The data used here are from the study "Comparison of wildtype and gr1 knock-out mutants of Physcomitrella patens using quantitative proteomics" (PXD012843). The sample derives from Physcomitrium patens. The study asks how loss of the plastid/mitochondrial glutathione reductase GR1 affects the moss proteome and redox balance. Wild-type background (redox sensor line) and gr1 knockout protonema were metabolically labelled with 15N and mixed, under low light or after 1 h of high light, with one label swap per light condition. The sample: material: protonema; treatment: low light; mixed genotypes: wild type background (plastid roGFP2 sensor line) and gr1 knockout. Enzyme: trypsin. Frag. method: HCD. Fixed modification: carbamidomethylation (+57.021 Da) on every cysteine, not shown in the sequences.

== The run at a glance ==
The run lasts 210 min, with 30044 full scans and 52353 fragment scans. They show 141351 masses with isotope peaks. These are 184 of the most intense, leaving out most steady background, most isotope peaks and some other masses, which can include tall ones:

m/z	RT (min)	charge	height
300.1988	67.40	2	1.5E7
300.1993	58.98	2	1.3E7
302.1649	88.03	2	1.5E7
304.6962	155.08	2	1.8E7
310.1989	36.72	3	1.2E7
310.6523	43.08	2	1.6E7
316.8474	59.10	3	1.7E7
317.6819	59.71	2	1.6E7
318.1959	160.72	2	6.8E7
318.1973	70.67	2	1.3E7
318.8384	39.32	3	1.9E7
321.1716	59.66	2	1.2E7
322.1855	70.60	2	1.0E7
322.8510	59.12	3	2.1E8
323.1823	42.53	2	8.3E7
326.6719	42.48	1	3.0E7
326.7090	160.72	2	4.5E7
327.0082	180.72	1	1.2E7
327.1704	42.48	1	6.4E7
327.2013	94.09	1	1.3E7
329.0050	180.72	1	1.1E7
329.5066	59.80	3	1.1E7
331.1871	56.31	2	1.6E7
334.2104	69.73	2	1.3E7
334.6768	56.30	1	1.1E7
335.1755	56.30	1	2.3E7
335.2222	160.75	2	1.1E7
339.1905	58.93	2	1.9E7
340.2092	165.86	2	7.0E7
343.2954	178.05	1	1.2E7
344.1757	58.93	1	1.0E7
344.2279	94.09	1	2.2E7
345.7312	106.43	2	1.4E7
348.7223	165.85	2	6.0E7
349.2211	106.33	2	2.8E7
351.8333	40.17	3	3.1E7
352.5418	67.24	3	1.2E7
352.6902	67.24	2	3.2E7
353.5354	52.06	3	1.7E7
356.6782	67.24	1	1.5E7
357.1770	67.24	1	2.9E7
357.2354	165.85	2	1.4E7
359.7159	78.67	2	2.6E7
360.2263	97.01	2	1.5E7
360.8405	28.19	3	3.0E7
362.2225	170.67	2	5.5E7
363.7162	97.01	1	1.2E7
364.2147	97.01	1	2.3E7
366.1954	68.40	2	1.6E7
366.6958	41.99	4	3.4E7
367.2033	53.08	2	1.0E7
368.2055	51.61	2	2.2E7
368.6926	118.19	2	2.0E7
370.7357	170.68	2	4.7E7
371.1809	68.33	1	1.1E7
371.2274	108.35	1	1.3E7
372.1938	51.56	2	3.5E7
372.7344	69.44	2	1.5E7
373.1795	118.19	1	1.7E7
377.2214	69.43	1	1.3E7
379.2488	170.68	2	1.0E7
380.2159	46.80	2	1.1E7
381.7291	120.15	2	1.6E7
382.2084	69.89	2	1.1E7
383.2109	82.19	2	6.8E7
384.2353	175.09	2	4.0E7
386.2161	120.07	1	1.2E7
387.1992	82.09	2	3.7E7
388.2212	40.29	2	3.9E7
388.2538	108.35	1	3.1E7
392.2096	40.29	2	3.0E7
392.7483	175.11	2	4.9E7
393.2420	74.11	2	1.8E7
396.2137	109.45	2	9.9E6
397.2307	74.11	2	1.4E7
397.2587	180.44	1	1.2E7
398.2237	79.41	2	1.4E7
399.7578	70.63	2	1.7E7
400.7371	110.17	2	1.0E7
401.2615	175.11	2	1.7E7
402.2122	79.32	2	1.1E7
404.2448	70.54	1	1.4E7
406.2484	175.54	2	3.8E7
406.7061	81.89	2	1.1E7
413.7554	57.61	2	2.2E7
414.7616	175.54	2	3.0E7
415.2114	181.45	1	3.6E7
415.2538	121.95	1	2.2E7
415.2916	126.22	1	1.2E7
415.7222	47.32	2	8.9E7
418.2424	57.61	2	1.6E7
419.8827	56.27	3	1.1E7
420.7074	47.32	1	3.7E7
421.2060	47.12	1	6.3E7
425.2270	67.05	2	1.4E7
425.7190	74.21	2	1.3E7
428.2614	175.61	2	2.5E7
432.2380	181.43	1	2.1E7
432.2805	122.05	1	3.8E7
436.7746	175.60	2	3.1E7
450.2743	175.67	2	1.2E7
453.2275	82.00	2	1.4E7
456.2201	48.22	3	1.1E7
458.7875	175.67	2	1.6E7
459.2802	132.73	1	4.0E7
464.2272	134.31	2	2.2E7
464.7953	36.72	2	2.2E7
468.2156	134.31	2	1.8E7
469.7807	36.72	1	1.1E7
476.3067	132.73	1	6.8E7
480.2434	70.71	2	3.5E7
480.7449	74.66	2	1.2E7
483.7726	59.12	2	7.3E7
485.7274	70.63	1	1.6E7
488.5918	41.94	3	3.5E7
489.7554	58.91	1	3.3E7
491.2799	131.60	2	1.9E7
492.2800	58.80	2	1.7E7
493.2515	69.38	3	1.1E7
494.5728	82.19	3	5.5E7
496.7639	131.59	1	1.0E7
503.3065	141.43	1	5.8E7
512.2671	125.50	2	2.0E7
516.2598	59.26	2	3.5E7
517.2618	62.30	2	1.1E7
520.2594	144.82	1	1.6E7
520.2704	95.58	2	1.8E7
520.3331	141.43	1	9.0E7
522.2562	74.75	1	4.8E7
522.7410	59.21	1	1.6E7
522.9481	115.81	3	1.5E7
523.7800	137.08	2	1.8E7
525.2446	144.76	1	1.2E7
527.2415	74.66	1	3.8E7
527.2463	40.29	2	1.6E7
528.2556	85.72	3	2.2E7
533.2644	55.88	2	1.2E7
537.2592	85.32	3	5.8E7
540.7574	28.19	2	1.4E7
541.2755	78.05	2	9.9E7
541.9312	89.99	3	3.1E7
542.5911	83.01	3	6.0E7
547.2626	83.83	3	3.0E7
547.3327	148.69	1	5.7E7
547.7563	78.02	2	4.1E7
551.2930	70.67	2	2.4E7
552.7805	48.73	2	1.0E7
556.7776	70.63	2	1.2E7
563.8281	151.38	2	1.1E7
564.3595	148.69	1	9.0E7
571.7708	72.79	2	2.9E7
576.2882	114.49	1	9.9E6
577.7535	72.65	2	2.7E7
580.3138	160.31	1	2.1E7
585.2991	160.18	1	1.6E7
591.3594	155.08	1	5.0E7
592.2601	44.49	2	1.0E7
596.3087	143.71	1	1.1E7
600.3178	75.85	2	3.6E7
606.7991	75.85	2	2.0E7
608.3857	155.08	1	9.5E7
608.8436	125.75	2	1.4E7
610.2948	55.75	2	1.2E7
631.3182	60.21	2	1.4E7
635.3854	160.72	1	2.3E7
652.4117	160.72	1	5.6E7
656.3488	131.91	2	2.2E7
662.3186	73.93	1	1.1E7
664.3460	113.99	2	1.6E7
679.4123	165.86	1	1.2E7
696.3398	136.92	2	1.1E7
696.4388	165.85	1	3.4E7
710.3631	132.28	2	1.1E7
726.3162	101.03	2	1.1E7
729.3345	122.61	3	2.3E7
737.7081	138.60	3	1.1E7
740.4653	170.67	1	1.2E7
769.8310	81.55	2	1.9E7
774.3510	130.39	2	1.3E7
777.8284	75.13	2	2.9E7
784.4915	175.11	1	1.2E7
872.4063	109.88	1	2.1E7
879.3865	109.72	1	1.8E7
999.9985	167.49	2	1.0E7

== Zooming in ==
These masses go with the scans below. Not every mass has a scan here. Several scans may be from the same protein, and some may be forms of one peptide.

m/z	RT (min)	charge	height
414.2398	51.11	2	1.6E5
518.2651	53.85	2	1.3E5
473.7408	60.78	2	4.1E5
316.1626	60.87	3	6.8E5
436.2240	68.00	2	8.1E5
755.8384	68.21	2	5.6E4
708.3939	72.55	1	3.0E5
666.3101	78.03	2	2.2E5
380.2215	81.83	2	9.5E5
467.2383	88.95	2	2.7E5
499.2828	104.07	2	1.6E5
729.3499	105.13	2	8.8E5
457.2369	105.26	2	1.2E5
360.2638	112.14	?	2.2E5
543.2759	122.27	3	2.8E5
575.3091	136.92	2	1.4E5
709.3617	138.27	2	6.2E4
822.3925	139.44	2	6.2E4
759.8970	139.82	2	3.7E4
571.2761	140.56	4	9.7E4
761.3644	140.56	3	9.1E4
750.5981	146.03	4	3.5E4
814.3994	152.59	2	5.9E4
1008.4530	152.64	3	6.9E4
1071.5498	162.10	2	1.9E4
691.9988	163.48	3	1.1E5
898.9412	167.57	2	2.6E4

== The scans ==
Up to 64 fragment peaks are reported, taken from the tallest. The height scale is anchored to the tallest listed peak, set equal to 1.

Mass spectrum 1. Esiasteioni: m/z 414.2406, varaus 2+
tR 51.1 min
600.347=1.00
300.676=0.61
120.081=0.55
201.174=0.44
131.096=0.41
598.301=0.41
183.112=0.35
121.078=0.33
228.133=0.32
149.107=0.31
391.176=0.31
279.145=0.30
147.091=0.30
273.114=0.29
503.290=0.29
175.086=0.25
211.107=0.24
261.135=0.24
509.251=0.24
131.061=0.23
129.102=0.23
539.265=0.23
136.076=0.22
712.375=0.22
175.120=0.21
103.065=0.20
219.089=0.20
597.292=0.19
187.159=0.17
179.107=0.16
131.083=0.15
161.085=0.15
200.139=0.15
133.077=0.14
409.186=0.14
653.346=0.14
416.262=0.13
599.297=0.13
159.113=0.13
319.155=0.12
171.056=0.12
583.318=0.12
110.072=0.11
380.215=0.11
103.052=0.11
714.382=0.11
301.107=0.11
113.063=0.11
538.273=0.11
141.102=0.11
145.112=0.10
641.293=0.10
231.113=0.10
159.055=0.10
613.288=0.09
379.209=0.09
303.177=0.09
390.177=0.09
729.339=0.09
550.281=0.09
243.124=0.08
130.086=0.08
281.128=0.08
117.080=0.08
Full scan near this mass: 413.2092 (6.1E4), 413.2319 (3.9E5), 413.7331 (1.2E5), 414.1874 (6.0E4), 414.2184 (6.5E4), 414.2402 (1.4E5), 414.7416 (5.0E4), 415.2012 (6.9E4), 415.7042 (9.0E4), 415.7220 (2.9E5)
Shortlist:
1) LNPSLQR [0.99]
From: ABC transporter domain-containing protein (LOC112291547, A0A7I4ANB0)
Matched peaks: 175.120 [y1], 303.177 [y2], 416.262 [y3], 503.290 [y4], 600.347 [y5], 300.676 [y5++], 714.382 [y6], 228.133 [b2], 583.318 [y5-NH3], 211.107 [b2-NH3], 200.139 [a2]

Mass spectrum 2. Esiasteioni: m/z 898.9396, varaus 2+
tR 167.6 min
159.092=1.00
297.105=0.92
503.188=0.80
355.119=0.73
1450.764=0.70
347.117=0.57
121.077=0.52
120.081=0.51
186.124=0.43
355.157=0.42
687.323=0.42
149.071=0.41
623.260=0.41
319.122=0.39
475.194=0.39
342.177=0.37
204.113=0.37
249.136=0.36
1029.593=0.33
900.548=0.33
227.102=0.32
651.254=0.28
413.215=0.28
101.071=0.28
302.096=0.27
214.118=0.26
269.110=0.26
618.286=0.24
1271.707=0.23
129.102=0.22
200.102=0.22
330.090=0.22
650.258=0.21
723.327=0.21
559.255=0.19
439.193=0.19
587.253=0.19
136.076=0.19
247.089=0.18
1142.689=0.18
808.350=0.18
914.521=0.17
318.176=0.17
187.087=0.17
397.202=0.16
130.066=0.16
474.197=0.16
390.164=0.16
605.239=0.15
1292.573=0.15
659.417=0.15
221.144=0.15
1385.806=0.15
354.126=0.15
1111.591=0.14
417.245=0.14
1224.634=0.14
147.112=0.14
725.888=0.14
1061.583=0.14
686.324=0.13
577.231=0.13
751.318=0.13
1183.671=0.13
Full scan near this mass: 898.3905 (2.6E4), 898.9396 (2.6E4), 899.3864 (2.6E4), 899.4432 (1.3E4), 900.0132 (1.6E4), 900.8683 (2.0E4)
Shortlist:
1) WCPEYFGDVILVNGK [0.85]
From: Plastocyanin-like domain-containing protein (LOC112273318, A0A2K1IW34)
Matched peaks: 147.112 [y1], 318.176 [y3], 417.245 [y4], 914.521 [y9], 1061.583 [y10], 1450.764 [y13], 725.888 [y13++], 347.117 [b2], 129.102 [y1-H2O], 186.124 [y2-H2O], 319.122 [a2], 390.164 [int(PEY)], 120.081 [imm(F)], 136.076 [imm(Y)], 159.092 [imm(W)]

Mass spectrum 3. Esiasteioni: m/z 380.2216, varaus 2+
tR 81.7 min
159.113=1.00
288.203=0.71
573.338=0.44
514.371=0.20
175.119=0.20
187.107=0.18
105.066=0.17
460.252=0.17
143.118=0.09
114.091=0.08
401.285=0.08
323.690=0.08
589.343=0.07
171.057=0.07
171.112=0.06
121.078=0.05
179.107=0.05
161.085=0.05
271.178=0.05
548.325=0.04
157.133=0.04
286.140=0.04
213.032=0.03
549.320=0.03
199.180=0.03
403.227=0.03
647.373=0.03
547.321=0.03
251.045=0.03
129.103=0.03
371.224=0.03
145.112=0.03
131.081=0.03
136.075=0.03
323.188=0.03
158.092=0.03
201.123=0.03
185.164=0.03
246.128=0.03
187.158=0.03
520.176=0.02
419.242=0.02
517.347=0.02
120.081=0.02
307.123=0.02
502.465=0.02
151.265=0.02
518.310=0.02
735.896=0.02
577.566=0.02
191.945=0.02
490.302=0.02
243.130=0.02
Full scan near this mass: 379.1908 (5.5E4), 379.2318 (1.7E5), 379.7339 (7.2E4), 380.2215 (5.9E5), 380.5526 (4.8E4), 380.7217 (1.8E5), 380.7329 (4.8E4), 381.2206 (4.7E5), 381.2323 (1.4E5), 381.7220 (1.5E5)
Shortlist:
1) SVLGDIR [0.98]
From: pyridoxal 5'-phosphate synthase (glutamine hydrolyzing) (LOC112278226, A9S7G3)
Matched peaks: 175.119 [y1], 288.203 [y2], 403.227 [y3], 460.252 [y4], 573.338 [y5], 187.107 [b2], 158.092 [y1-NH3], 271.178 [y2-NH3], 159.113 [a2], 143.118 [int(LG-CO)], 171.112 [int(LG)], 286.140 [int(LGD)]

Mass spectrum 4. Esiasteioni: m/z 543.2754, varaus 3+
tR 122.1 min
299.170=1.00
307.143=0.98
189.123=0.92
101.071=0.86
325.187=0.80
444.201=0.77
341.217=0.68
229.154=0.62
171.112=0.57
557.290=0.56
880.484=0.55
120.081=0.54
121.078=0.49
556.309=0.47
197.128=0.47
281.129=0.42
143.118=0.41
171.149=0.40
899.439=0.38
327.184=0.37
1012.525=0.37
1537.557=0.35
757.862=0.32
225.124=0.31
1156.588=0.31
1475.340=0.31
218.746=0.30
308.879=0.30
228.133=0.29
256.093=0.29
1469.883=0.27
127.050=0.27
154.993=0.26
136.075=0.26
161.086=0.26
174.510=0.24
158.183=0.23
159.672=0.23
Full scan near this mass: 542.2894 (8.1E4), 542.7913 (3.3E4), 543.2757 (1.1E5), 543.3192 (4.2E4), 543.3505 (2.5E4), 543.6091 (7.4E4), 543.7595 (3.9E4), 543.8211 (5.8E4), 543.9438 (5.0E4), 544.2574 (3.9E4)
Shortlist:
1) IGDTAGTLDNIIHCK [0.99]
From: ATP citrate synthase (LOC112286010, A9RYG5)
Matched peaks: 307.143 [y2], 444.201 [y3], 557.290 [y4], 899.439 [y7], 1012.525 [y8], 757.862 [y14++], 171.112 [b2], 143.118 [a2], 341.217 [int(NII)]

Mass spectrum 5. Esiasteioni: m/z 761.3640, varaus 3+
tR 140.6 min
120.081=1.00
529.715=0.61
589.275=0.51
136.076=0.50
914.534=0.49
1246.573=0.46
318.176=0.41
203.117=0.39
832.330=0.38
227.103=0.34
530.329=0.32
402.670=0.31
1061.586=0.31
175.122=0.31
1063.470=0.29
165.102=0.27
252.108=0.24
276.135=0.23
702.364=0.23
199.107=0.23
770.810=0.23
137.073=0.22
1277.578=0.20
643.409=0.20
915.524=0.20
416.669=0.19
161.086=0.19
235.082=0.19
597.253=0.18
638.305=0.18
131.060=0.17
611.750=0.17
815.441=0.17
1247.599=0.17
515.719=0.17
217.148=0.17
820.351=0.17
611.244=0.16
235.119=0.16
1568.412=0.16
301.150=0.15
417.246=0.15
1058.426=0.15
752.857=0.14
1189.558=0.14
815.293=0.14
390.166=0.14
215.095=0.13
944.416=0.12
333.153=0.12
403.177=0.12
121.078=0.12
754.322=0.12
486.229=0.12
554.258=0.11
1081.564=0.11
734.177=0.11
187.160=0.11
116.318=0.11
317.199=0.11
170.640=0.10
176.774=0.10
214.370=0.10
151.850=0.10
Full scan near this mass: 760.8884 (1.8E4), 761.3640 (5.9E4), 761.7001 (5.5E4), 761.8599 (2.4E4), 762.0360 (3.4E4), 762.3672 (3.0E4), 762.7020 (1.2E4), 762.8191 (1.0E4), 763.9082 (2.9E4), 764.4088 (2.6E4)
Compared with scan 2, this peptide measures about 485.21 Da heavier. Shared peaks include scan 2's y3, y4, y9 and y10. Shifted by that mass: that scan's b2 to 832.330 (b6 here).
Shortlist:
1) NHPHWCPEYFGDVILVNGK [0.99]
From: Plastocyanin-like domain-containing protein (LOC112273318, A0A2K1IW34)
Matched peaks: 318.176 [y3], 417.246 [y4], 530.329 [y5], 643.409 [y6], 914.534 [y9], 1061.586 [y10], 252.108 [b2], 832.330 [b6], 416.669 [b6++], 1058.426 [b8], 529.715 [b8++], 611.244 [b9++], 770.810 [b12++], 820.351 [b13++], 301.150 [y3-NH3], 235.082 [b2-NH3], 815.293 [b6-NH3], 199.107 [int(PE-CO)], 227.103 [int(PE)], 235.119 [int(HP)], 390.166 [int(PEY)], 120.081 [imm(F)], 136.076 [imm(Y)], 611.750 [b9++ isotope]

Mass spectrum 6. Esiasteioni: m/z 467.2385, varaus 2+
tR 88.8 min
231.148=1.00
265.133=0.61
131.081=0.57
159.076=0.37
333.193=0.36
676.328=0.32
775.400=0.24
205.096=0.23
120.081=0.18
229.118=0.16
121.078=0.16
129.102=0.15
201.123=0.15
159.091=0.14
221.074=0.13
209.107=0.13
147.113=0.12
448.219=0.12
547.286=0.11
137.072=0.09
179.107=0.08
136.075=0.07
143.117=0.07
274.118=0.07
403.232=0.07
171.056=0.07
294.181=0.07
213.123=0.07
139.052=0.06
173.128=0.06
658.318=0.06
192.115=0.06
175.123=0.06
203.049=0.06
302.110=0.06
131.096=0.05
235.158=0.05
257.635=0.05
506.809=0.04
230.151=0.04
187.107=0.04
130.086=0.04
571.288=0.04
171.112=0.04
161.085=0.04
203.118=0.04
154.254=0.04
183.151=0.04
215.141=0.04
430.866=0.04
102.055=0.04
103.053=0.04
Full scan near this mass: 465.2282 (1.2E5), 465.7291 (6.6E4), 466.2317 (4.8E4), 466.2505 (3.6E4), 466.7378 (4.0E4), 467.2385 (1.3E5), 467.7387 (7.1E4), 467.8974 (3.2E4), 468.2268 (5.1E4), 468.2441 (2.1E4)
Shortlist:
1) SAVEVDWK [0.99]
From: Rhodanese domain-containing protein (LOC112292707, A0A2K1JBZ1)
Matched peaks: 147.113 [y1], 333.193 [y2], 448.219 [y3], 547.286 [y4], 676.328 [y5], 775.400 [y6], 159.076 [b2], 129.102 [y1-H2O], 130.086 [y1-NH3], 658.318 [y5-H2O], 131.081 [a2], 230.151 [a3], 102.055 [imm(E)], 159.091 [imm(W)]

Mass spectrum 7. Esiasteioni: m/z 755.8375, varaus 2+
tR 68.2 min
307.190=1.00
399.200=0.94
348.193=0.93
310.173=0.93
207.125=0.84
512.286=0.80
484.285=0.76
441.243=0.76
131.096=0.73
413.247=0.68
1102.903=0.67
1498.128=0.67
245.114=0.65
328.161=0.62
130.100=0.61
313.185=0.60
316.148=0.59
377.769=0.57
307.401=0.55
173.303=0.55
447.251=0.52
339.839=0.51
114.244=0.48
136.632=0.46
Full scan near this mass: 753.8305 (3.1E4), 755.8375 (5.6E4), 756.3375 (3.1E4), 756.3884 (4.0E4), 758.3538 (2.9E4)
Shortlist: not identified

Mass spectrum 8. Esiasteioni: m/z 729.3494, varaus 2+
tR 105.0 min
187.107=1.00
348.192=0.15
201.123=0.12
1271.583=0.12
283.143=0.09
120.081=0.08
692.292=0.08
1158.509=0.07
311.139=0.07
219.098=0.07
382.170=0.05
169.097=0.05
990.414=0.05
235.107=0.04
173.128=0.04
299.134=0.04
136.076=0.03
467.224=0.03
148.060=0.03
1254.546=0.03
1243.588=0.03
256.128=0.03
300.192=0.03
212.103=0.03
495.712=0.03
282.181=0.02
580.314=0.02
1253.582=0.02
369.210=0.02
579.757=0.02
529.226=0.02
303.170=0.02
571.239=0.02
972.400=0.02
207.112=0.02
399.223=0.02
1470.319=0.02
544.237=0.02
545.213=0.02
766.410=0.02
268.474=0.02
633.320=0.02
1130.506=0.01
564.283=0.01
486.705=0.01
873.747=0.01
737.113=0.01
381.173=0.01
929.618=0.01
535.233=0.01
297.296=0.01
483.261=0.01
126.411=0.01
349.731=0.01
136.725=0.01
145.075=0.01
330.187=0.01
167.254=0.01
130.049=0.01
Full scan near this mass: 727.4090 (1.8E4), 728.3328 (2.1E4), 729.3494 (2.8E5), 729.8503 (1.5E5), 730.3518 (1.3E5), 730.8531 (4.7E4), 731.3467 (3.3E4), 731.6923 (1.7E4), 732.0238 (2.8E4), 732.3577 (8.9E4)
Shortlist:
1) FDKDDAPNSPAIPA [0.80]
From: Plastocyanin-like domain-containing protein (LOC112273318, A0A2K1IW34), if the peptide is right
Matched peaks: 187.107 [y2], 300.192 [y3], 766.410 [y8], 692.292 [b6], 990.414 [b9], 495.712 [b9++], 544.237 [b10++], 1158.509 [b11], 579.757 [b11++], 1271.583 [b12], 169.097 [y2-H2O], 282.181 [y3-H2O], 972.400 [b9-H2O], 486.705 [b9-H2O++], 535.233 [b10-H2O++], 571.239 [b11-NH3++], 1253.582 [b12-H2O], 235.107 [a2], 1130.506 [a11], 1243.588 [a12], 212.103 [int(PN)], 256.128 [int(SPA)], 299.134 [int(PNS)], 467.224 [int(PNSPA)], 120.081 [imm(F)]

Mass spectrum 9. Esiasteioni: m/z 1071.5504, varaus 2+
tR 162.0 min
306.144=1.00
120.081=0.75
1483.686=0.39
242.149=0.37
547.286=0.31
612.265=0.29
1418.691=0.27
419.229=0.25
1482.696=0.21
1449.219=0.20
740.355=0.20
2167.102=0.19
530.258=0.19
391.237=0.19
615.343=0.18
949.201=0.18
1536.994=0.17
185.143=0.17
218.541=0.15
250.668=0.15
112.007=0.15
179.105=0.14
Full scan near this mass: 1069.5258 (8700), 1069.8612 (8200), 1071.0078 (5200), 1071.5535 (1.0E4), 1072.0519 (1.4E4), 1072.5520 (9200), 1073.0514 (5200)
Shortlist:
1) TGFIQIGTDGGLLEKPM(ox)YVS [0.90]
From: Plastocyanin-like domain-containing protein (LOC112273318, A0A2K1IW34)
Matched peaks: 612.265 [y5], 740.355 [y6], 1482.696 [y14], 306.144 [b3], 419.229 [b4], 547.286 [b5], 530.258 [b5-NH3], 242.149 [int(IQ)], 120.081 [imm(F)]

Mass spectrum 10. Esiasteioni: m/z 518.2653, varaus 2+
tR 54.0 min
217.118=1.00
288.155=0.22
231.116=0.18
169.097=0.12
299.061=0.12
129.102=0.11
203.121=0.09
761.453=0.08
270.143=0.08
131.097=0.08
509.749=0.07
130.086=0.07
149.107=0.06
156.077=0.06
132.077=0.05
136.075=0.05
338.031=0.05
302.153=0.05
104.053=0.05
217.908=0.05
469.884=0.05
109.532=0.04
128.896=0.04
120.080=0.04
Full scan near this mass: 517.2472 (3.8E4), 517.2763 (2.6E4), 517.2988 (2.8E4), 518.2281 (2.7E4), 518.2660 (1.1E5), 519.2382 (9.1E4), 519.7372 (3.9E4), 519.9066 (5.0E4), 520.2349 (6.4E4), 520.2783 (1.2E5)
Shortlist:
1) VMATGM(ox)IVTP [0.50]
From: Rhodanese domain-containing protein (LOC112292707, A0A2K1JBZ1), if the peptide is right
Matched peaks: 217.118 [y2], 231.116 [b2], 302.153 [b3], 203.121 [a2], 509.749 [precursor-NH3++], 104.053 [imm(M)]

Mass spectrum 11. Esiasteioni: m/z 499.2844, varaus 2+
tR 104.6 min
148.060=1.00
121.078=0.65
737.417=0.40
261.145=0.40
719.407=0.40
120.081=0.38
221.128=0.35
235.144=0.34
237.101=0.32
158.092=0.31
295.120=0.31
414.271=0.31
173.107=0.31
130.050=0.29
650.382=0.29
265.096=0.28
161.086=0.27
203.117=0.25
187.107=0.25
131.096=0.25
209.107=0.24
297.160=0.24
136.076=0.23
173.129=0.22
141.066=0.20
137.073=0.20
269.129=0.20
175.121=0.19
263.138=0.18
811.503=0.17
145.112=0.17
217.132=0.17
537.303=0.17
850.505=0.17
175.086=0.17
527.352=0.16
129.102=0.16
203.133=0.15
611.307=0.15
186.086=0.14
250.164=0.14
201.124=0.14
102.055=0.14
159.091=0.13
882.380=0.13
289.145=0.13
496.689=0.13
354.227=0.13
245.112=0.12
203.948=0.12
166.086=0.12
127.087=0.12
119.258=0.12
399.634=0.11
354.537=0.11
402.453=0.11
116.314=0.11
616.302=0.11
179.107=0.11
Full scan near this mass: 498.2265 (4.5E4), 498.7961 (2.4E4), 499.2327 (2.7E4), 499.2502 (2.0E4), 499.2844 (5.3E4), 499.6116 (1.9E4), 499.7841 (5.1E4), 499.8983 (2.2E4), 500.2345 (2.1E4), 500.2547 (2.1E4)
Shortlist:
1) KPDPVISLE [0.98]
From: Plastocyanin-like domain-containing protein (LOC112273318, A0A2K1IW34)
Matched peaks: 148.060 [y1], 261.145 [y2], 537.303 [b5], 650.382 [b6], 737.417 [b7], 850.505 [b8], 130.050 [y1-H2O], 719.407 [b7-H2O], 102.055 [imm(E)]

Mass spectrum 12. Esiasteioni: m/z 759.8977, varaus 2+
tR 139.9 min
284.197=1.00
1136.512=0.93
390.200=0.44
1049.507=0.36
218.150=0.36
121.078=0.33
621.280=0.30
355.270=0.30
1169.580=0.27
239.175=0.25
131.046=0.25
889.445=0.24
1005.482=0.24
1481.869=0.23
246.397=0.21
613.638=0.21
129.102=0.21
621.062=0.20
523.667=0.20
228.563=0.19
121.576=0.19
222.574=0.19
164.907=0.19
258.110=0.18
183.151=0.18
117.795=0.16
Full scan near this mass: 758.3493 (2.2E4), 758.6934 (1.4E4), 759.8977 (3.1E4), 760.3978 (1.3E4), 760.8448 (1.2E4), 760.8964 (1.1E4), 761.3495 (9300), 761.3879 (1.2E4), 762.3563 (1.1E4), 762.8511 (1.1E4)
Shortlist:
1) LGLVSCADTIVGDAK [0.90]
From: ABC transporter domain-containing protein (LOC112291547, A0A7I4ANB0)
Matched peaks: 218.150 [y2], 390.200 [y4], 889.445 [y9], 1049.507 [y10], 1136.512 [y11], 284.197 [b3], 129.102 [y1-H2O]

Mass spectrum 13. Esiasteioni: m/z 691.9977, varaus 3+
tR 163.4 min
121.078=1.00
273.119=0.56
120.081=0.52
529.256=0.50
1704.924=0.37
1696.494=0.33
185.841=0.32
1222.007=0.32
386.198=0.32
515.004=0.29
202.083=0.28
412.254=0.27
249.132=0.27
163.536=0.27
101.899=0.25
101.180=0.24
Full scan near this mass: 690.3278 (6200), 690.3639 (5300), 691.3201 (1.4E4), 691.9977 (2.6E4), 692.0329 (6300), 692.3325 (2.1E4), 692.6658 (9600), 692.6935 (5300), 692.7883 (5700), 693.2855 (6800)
Shortlist:
1) NSALVPYPDGDPAFTPPSTQ [0.60]
From: Plastocyanin-like domain-containing protein (LOC112273318, A0A2K1IW34), if the peptide is right
Matched peaks: 529.256 [y5], 202.083 [b2], 273.119 [b3], 386.198 [b4], 120.081 [imm(F)]

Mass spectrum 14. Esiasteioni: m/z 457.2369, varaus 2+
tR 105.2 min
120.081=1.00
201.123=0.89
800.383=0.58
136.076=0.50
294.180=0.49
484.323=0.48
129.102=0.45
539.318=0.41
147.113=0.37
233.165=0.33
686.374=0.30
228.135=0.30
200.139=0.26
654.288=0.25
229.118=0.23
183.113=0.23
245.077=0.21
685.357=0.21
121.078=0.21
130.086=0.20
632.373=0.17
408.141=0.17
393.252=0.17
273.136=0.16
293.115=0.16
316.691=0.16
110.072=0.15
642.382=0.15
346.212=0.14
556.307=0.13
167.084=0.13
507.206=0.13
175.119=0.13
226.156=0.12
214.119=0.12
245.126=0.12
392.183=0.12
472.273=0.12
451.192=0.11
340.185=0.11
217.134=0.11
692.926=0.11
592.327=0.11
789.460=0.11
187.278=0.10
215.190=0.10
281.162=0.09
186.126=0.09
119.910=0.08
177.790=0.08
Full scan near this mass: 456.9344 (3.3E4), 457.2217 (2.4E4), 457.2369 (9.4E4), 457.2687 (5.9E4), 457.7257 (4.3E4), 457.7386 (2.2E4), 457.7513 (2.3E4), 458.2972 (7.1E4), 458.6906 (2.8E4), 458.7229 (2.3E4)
Shortlist:
1) LDEYVFK [0.95]
From: EF-hand domain-containing protein (LOC112278942, A0A2K1L344)
Matched peaks: 147.113 [y1], 294.180 [y2], 393.252 [y3], 556.307 [y4], 685.357 [y5], 800.383 [y6], 229.118 [b2], 129.102 [y1-H2O], 130.086 [y1-NH3], 392.183 [y6-NH3++], 201.123 [a2], 245.077 [int(DE)], 293.115 [int(EY)], 408.141 [int(DEY)], 507.206 [int(DEYV)], 120.081 [imm(F)], 136.076 [imm(Y)]

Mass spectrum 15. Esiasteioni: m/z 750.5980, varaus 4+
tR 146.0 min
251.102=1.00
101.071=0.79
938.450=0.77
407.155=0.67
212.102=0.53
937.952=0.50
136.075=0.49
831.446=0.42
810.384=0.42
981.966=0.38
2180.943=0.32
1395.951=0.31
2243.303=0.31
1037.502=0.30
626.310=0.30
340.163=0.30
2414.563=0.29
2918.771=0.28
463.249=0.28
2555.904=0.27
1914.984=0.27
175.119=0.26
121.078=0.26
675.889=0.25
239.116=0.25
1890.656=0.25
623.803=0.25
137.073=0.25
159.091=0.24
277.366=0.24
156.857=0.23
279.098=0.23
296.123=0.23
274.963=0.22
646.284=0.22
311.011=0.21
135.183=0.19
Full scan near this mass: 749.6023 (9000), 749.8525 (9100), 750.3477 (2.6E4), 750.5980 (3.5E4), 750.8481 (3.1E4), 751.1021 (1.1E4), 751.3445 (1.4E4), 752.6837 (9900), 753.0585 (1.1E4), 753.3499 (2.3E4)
Shortlist:
1) DYQYPNQQSPTMLWYHDHTFGITR at M+1 [0.85]
From: Plastocyanin-like domain-containing protein (LOC112273318, A0A2K1IW34)
Matched peaks: 175.119 [y1], 831.446 [y7], 623.803 [y10++], 937.952 [y15++], 810.384 [y20+++], 279.098 [b2], 407.155 [b3], 251.102 [a2], 340.163 [int(PNQ)], 101.071 [imm(Q)], 136.075 [imm(Y)], 159.091 [imm(W)], 938.450 [y15++ isotope]

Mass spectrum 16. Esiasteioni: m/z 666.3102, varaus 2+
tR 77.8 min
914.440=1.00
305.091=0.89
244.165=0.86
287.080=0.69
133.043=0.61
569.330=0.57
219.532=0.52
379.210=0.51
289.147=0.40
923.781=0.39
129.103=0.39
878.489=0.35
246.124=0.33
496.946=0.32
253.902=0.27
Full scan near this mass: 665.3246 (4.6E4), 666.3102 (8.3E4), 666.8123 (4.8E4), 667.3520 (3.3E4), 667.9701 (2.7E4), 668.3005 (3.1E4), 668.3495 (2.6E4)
Shortlist:
1) GSCITEDPVEPK [0.90]
From: Plastocyanin-like domain-containing protein (LOC112273318, A0A2K1IW34)
Matched peaks: 244.165 [y2], 569.330 [y5], 914.440 [y8], 305.091 [b3], 129.103 [y1-H2O], 287.080 [b3-H2O], 133.043 [imm(C(cam))]

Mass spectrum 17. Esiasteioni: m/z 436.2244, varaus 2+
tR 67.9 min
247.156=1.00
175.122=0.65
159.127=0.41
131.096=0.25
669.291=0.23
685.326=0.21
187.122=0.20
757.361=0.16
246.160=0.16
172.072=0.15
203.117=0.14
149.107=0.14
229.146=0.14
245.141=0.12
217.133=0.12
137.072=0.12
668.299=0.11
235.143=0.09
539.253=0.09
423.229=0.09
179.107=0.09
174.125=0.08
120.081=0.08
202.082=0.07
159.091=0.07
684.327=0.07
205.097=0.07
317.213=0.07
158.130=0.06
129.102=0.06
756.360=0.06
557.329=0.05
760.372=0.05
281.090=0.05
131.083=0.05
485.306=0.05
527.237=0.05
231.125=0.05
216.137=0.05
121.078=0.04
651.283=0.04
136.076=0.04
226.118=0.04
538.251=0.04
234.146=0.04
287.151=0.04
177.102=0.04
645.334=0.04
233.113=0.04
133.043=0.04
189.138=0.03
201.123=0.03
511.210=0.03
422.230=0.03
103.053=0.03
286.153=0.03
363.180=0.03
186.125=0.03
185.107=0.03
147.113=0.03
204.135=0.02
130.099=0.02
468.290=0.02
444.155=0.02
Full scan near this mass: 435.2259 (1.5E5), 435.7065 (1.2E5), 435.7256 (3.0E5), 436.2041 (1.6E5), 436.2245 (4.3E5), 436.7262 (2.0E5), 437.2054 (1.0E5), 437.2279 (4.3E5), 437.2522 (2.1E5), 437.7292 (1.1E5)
Shortlist: no reliable match

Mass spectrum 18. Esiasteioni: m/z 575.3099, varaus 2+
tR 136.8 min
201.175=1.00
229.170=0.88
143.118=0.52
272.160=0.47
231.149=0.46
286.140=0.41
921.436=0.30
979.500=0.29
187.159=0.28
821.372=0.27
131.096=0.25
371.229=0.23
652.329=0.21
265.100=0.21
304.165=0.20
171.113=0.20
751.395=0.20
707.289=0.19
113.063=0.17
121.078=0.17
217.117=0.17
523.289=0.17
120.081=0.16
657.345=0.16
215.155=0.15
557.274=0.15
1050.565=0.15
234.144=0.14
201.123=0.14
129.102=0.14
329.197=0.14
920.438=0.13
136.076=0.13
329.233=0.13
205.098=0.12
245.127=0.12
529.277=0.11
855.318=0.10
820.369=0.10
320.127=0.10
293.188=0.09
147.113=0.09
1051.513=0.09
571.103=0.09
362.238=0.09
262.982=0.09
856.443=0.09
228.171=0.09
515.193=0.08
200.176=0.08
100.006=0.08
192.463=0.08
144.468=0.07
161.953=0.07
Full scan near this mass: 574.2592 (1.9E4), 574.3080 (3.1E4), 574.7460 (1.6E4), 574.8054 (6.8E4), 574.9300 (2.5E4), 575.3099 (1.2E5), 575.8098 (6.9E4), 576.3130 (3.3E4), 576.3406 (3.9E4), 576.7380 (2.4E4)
Shortlist:
1) VADLVEAFASK [0.99]
From: ABC transporter domain-containing protein (LOC112291547, A0A7I4ANB0)
Matched peaks: 147.113 [y1], 234.144 [y2], 523.289 [y5], 652.329 [y6], 751.395 [y7], 979.500 [y9], 1050.565 [y10], 171.113 [b2], 286.140 [b3], 129.102 [y1-H2O], 217.117 [y2-NH3], 143.118 [a2], 120.081 [imm(F)]

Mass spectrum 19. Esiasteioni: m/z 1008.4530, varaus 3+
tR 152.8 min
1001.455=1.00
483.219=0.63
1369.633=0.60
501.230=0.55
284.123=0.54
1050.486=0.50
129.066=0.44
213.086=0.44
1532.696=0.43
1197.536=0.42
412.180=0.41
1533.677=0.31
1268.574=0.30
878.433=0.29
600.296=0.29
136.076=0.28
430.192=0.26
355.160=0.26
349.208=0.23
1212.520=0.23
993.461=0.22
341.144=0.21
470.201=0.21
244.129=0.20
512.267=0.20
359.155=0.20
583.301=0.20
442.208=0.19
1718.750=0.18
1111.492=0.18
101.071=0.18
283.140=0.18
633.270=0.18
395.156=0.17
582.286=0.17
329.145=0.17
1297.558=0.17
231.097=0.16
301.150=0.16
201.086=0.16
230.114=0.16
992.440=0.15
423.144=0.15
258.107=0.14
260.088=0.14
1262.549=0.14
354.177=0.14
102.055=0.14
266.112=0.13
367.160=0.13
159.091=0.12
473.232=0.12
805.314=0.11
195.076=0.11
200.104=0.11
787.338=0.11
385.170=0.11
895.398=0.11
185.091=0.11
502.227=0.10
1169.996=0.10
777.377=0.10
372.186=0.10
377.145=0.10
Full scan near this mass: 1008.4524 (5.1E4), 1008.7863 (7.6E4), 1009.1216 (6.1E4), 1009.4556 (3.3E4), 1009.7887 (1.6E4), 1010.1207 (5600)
Shortlist:
1) GAETAAVSDGYPDAWYTAFGDTGHAYTTK [0.99]
From: Plastocyanin-like domain-containing protein (LOC112273318, A0A2K1IW34)
Matched peaks: 349.208 [y3], 512.267 [y4], 583.301 [y5], 777.377 [y7], 878.433 [y8], 993.461 [y9], 1050.486 [y10], 1197.536 [y11], 1268.574 [y12], 1369.633 [y13], 1532.696 [y14], 1718.750 [y15], 895.398 [y16++], 1001.455 [y18++], 1111.492 [y20++], 1212.520 [y22++], 1297.558 [y24++], 129.066 [b2], 258.107 [b3], 359.155 [b4], 430.192 [b5], 501.230 [b6], 600.296 [b7], 992.440 [y18-H2O++], 341.144 [b4-H2O], 412.180 [b5-H2O], 483.219 [b6-H2O], 582.286 [b7-H2O], 101.071 [a2], 230.114 [a3], 473.232 [a6], 185.091 [int(PD-CO)], 201.086 [int(AE)], 213.086 [int(PD)], 231.097 [int(ET)], 244.129 [int(TAA)], 260.088 [int(SDG)], 284.123 [int(PDA)], 470.201 [int(PDAW)], 102.055 [imm(E)], 136.076 [imm(Y)], 159.091 [imm(W)]

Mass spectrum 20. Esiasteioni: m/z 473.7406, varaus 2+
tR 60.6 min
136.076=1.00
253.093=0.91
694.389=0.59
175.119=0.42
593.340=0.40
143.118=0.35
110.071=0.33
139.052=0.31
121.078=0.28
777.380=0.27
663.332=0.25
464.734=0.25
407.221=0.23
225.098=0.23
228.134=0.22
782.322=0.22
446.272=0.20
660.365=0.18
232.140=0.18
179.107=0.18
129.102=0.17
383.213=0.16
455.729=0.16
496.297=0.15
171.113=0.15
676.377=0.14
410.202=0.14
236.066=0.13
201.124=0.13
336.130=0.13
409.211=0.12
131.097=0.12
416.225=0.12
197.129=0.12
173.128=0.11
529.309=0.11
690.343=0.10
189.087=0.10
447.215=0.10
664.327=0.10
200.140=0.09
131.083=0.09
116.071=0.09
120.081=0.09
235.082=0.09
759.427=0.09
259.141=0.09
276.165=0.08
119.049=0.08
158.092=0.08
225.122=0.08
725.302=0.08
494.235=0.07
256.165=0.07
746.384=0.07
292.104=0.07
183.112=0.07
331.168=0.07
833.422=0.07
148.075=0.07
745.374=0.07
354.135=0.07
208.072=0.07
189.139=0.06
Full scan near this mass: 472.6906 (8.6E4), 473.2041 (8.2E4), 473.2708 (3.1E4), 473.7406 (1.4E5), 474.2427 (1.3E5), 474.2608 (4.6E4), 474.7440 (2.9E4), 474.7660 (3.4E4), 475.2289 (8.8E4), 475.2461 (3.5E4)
Shortlist:
1) DHTFGITR [0.99]
From: Plastocyanin-like domain-containing protein (LOC112273318, A0A2K1IW34)
Matched peaks: 175.119 [y1], 276.165 [y2], 446.272 [y4], 593.340 [y5], 694.389 [y6], 416.225 [y7++], 253.093 [b2], 354.135 [b3], 158.092 [y1-NH3], 259.141 [y2-NH3], 676.377 [y6-H2O], 407.221 [y7-H2O++], 235.082 [b2-H2O], 336.130 [b3-H2O], 225.098 [a2], 464.734 [precursor-H2O++], 110.071 [imm(H)], 120.081 [imm(F)]

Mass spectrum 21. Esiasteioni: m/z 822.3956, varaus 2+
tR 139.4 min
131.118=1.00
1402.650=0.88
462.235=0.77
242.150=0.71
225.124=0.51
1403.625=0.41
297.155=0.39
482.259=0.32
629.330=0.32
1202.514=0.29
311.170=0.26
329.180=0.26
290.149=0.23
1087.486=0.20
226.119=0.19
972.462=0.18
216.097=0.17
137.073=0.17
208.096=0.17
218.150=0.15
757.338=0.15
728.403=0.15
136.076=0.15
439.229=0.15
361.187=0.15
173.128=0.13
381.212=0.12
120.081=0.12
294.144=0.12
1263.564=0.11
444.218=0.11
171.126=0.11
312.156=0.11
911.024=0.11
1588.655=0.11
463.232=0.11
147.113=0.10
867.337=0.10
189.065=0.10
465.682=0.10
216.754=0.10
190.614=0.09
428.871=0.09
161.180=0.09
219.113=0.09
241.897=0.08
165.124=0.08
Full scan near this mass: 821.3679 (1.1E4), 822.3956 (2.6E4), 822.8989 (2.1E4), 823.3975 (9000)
Shortlist:
1) LQSLDDDEVFTYAK [0.99]
From: a variant or close relative of pyridoxal 5'-phosphate synthase (glutamine hydrolyzing) (LOC112278226, A9S7G3)
Matched peaks: 147.113 [y1], 218.150 [y2], 381.212 [y3], 482.259 [y4], 629.330 [y5], 728.403 [y6], 972.462 [y8], 1087.486 [y9], 1202.514 [y10], 1402.650 [y12], 242.150 [b2], 329.180 [b3], 1263.564 [b11], 757.338 [y13-NH3++], 225.124 [b2-NH3], 311.170 [b3-H2O], 312.156 [b3-NH3], 216.097 [int(QS)], 120.081 [imm(F)], 136.076 [imm(Y)]

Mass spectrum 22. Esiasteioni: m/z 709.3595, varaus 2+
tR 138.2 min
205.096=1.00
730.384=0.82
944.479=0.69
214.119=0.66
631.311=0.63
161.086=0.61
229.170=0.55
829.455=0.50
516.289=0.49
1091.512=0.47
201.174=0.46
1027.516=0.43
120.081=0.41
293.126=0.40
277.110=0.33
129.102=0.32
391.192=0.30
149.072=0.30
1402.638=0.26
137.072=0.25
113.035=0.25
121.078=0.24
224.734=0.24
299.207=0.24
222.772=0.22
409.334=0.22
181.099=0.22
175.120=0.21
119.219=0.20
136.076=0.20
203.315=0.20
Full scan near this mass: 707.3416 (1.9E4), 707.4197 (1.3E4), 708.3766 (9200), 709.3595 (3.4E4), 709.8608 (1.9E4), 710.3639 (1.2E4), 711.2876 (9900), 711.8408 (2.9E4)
Shortlist:
1) GGVIM(ox)DVVDAAQAR [0.99]
From: pyridoxal 5'-phosphate synthase (glutamine hydrolyzing) (LOC112278226, A9S7G3)
Matched peaks: 175.120 [y1], 516.289 [y5], 631.311 [y6], 730.384 [y7], 829.455 [y8], 944.479 [y9], 1091.512 [y10], 214.119 [b3], 1027.516 [y10-CH4SO]

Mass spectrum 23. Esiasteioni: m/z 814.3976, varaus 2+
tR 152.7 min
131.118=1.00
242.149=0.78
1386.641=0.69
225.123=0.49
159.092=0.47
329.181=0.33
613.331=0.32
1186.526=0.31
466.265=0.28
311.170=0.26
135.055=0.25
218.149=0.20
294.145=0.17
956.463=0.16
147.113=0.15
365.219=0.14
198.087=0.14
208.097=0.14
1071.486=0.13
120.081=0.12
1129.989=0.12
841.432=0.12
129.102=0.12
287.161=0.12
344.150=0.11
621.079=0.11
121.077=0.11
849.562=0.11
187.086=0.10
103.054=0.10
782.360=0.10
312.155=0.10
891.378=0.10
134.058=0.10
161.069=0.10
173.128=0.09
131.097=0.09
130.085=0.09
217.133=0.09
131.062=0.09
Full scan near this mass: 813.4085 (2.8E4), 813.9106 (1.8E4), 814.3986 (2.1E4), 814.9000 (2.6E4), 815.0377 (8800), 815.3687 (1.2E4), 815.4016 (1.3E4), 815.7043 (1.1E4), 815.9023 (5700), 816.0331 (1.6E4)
Shortlist:
1) LQSLDDDEVFTFAK [0.99]
From: pyridoxal 5'-phosphate synthase (glutamine hydrolyzing) (LOC112278226, A9S7G3)
Matched peaks: 147.113 [y1], 218.149 [y2], 365.219 [y3], 466.265 [y4], 613.331 [y5], 841.432 [y7], 956.463 [y8], 1071.486 [y9], 1186.526 [y10], 1386.641 [y12], 242.149 [b2], 329.181 [b3], 129.102 [y1-H2O], 130.085 [y1-NH3], 225.123 [b2-NH3], 311.170 [b3-H2O], 312.155 [b3-NH3], 120.081 [imm(F)]

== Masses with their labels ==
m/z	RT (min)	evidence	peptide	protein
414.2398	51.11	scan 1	LNPSLQR	ABC transporter domain-containing protein (A0A7I4ANB0)
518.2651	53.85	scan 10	VMATGM(ox)IVTP (only a guess)	Rhodanese domain-containing protein (A0A2K1JBZ1), if the peptide is right
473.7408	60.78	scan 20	DHTFGITR	Plastocyanin-like domain-containing protein (A0A2K1IW34)
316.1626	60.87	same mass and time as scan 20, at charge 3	DHTFGITR	Plastocyanin-like domain-containing protein (A0A2K1IW34)
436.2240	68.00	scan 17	unlabelled	-
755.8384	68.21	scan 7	unlabelled	-
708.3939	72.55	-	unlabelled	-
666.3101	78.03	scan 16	GSCITEDPVEPK	Plastocyanin-like domain-containing protein (A0A2K1IW34)
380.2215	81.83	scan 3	SVLGDIR	pyridoxal 5'-phosphate synthase (glutamine hydrolyzing) (A9S7G3)
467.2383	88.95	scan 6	SAVEVDWK	Rhodanese domain-containing protein (A0A2K1JBZ1)
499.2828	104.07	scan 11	KPDPVISLE	Plastocyanin-like domain-containing protein (A0A2K1IW34)
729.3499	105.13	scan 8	FDKDDAPNSPAIPA (uncertain)	Plastocyanin-like domain-containing protein (A0A2K1IW34), if the peptide is right
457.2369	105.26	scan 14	LDEYVFK	EF-hand domain-containing protein (A0A2K1L344)
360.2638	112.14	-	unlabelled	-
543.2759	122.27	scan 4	IGDTAGTLDNIIHCK	ATP citrate synthase (A9RYG5)
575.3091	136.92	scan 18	VADLVEAFASK	ABC transporter domain-containing protein (A0A7I4ANB0)
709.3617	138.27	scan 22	GGVIM(ox)DVVDAAQAR	pyridoxal 5'-phosphate synthase (glutamine hydrolyzing) (A9S7G3)
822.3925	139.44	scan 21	LQSLDDDEVFTYAK	a variant or close relative of pyridoxal 5'-phosphate synthase (glutamine hydrolyzing) (A9S7G3)
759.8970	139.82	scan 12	LGLVSCADTIVGDAK	ABC transporter domain-containing protein (A0A7I4ANB0)
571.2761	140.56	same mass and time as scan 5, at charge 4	NHPHWCPEYFGDVILVNGK	Plastocyanin-like domain-containing protein (A0A2K1IW34)
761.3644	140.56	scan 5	NHPHWCPEYFGDVILVNGK	Plastocyanin-like domain-containing protein (A0A2K1IW34)
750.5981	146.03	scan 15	DYQYPNQQSPTMLWYHDHTFGITR at M+1	Plastocyanin-like domain-containing protein (A0A2K1IW34)
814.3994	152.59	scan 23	LQSLDDDEVFTFAK	pyridoxal 5'-phosphate synthase (glutamine hydrolyzing) (A9S7G3)
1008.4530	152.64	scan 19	GAETAAVSDGYPDAWYTAFGDTGHAYTTK	Plastocyanin-like domain-containing protein (A0A2K1IW34)
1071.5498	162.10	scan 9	TGFIQIGTDGGLLEKPM(ox)YVS	Plastocyanin-like domain-containing protein (A0A2K1IW34)
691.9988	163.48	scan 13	NSALVPYPDGDPAFTPPSTQ (uncertain)	Plastocyanin-like domain-containing protein (A0A2K1IW34), if the peptide is right
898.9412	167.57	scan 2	WCPEYFGDVILVNGK	Plastocyanin-like domain-containing protein (A0A2K1IW34)

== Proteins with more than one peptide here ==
- Scans 1, 12 and 18: 3 peptides of ABC transporter domain-containing protein (LOC112291547, A0A7I4ANB0). These scans cover residues 276-290, 424-434 and 596-602 of its 761 residues.
- Scans 2, 5, 9, 11, 15, 16, 19 and 20: 8 peptides of Plastocyanin-like domain-containing protein (LOC112273318, A0A2K1IW34). These scans cover residues 151-203, 259-277, 311-330, 404-412 and 505-516 of its 581 residues. Scans 8 and 13 may belong here too.
- Scans 3, 21, 22 and 23: 4 peptides of pyridoxal 5'-phosphate synthase (glutamine hydrolyzing) (LOC112278226, A9S7G3) or of its close relatives.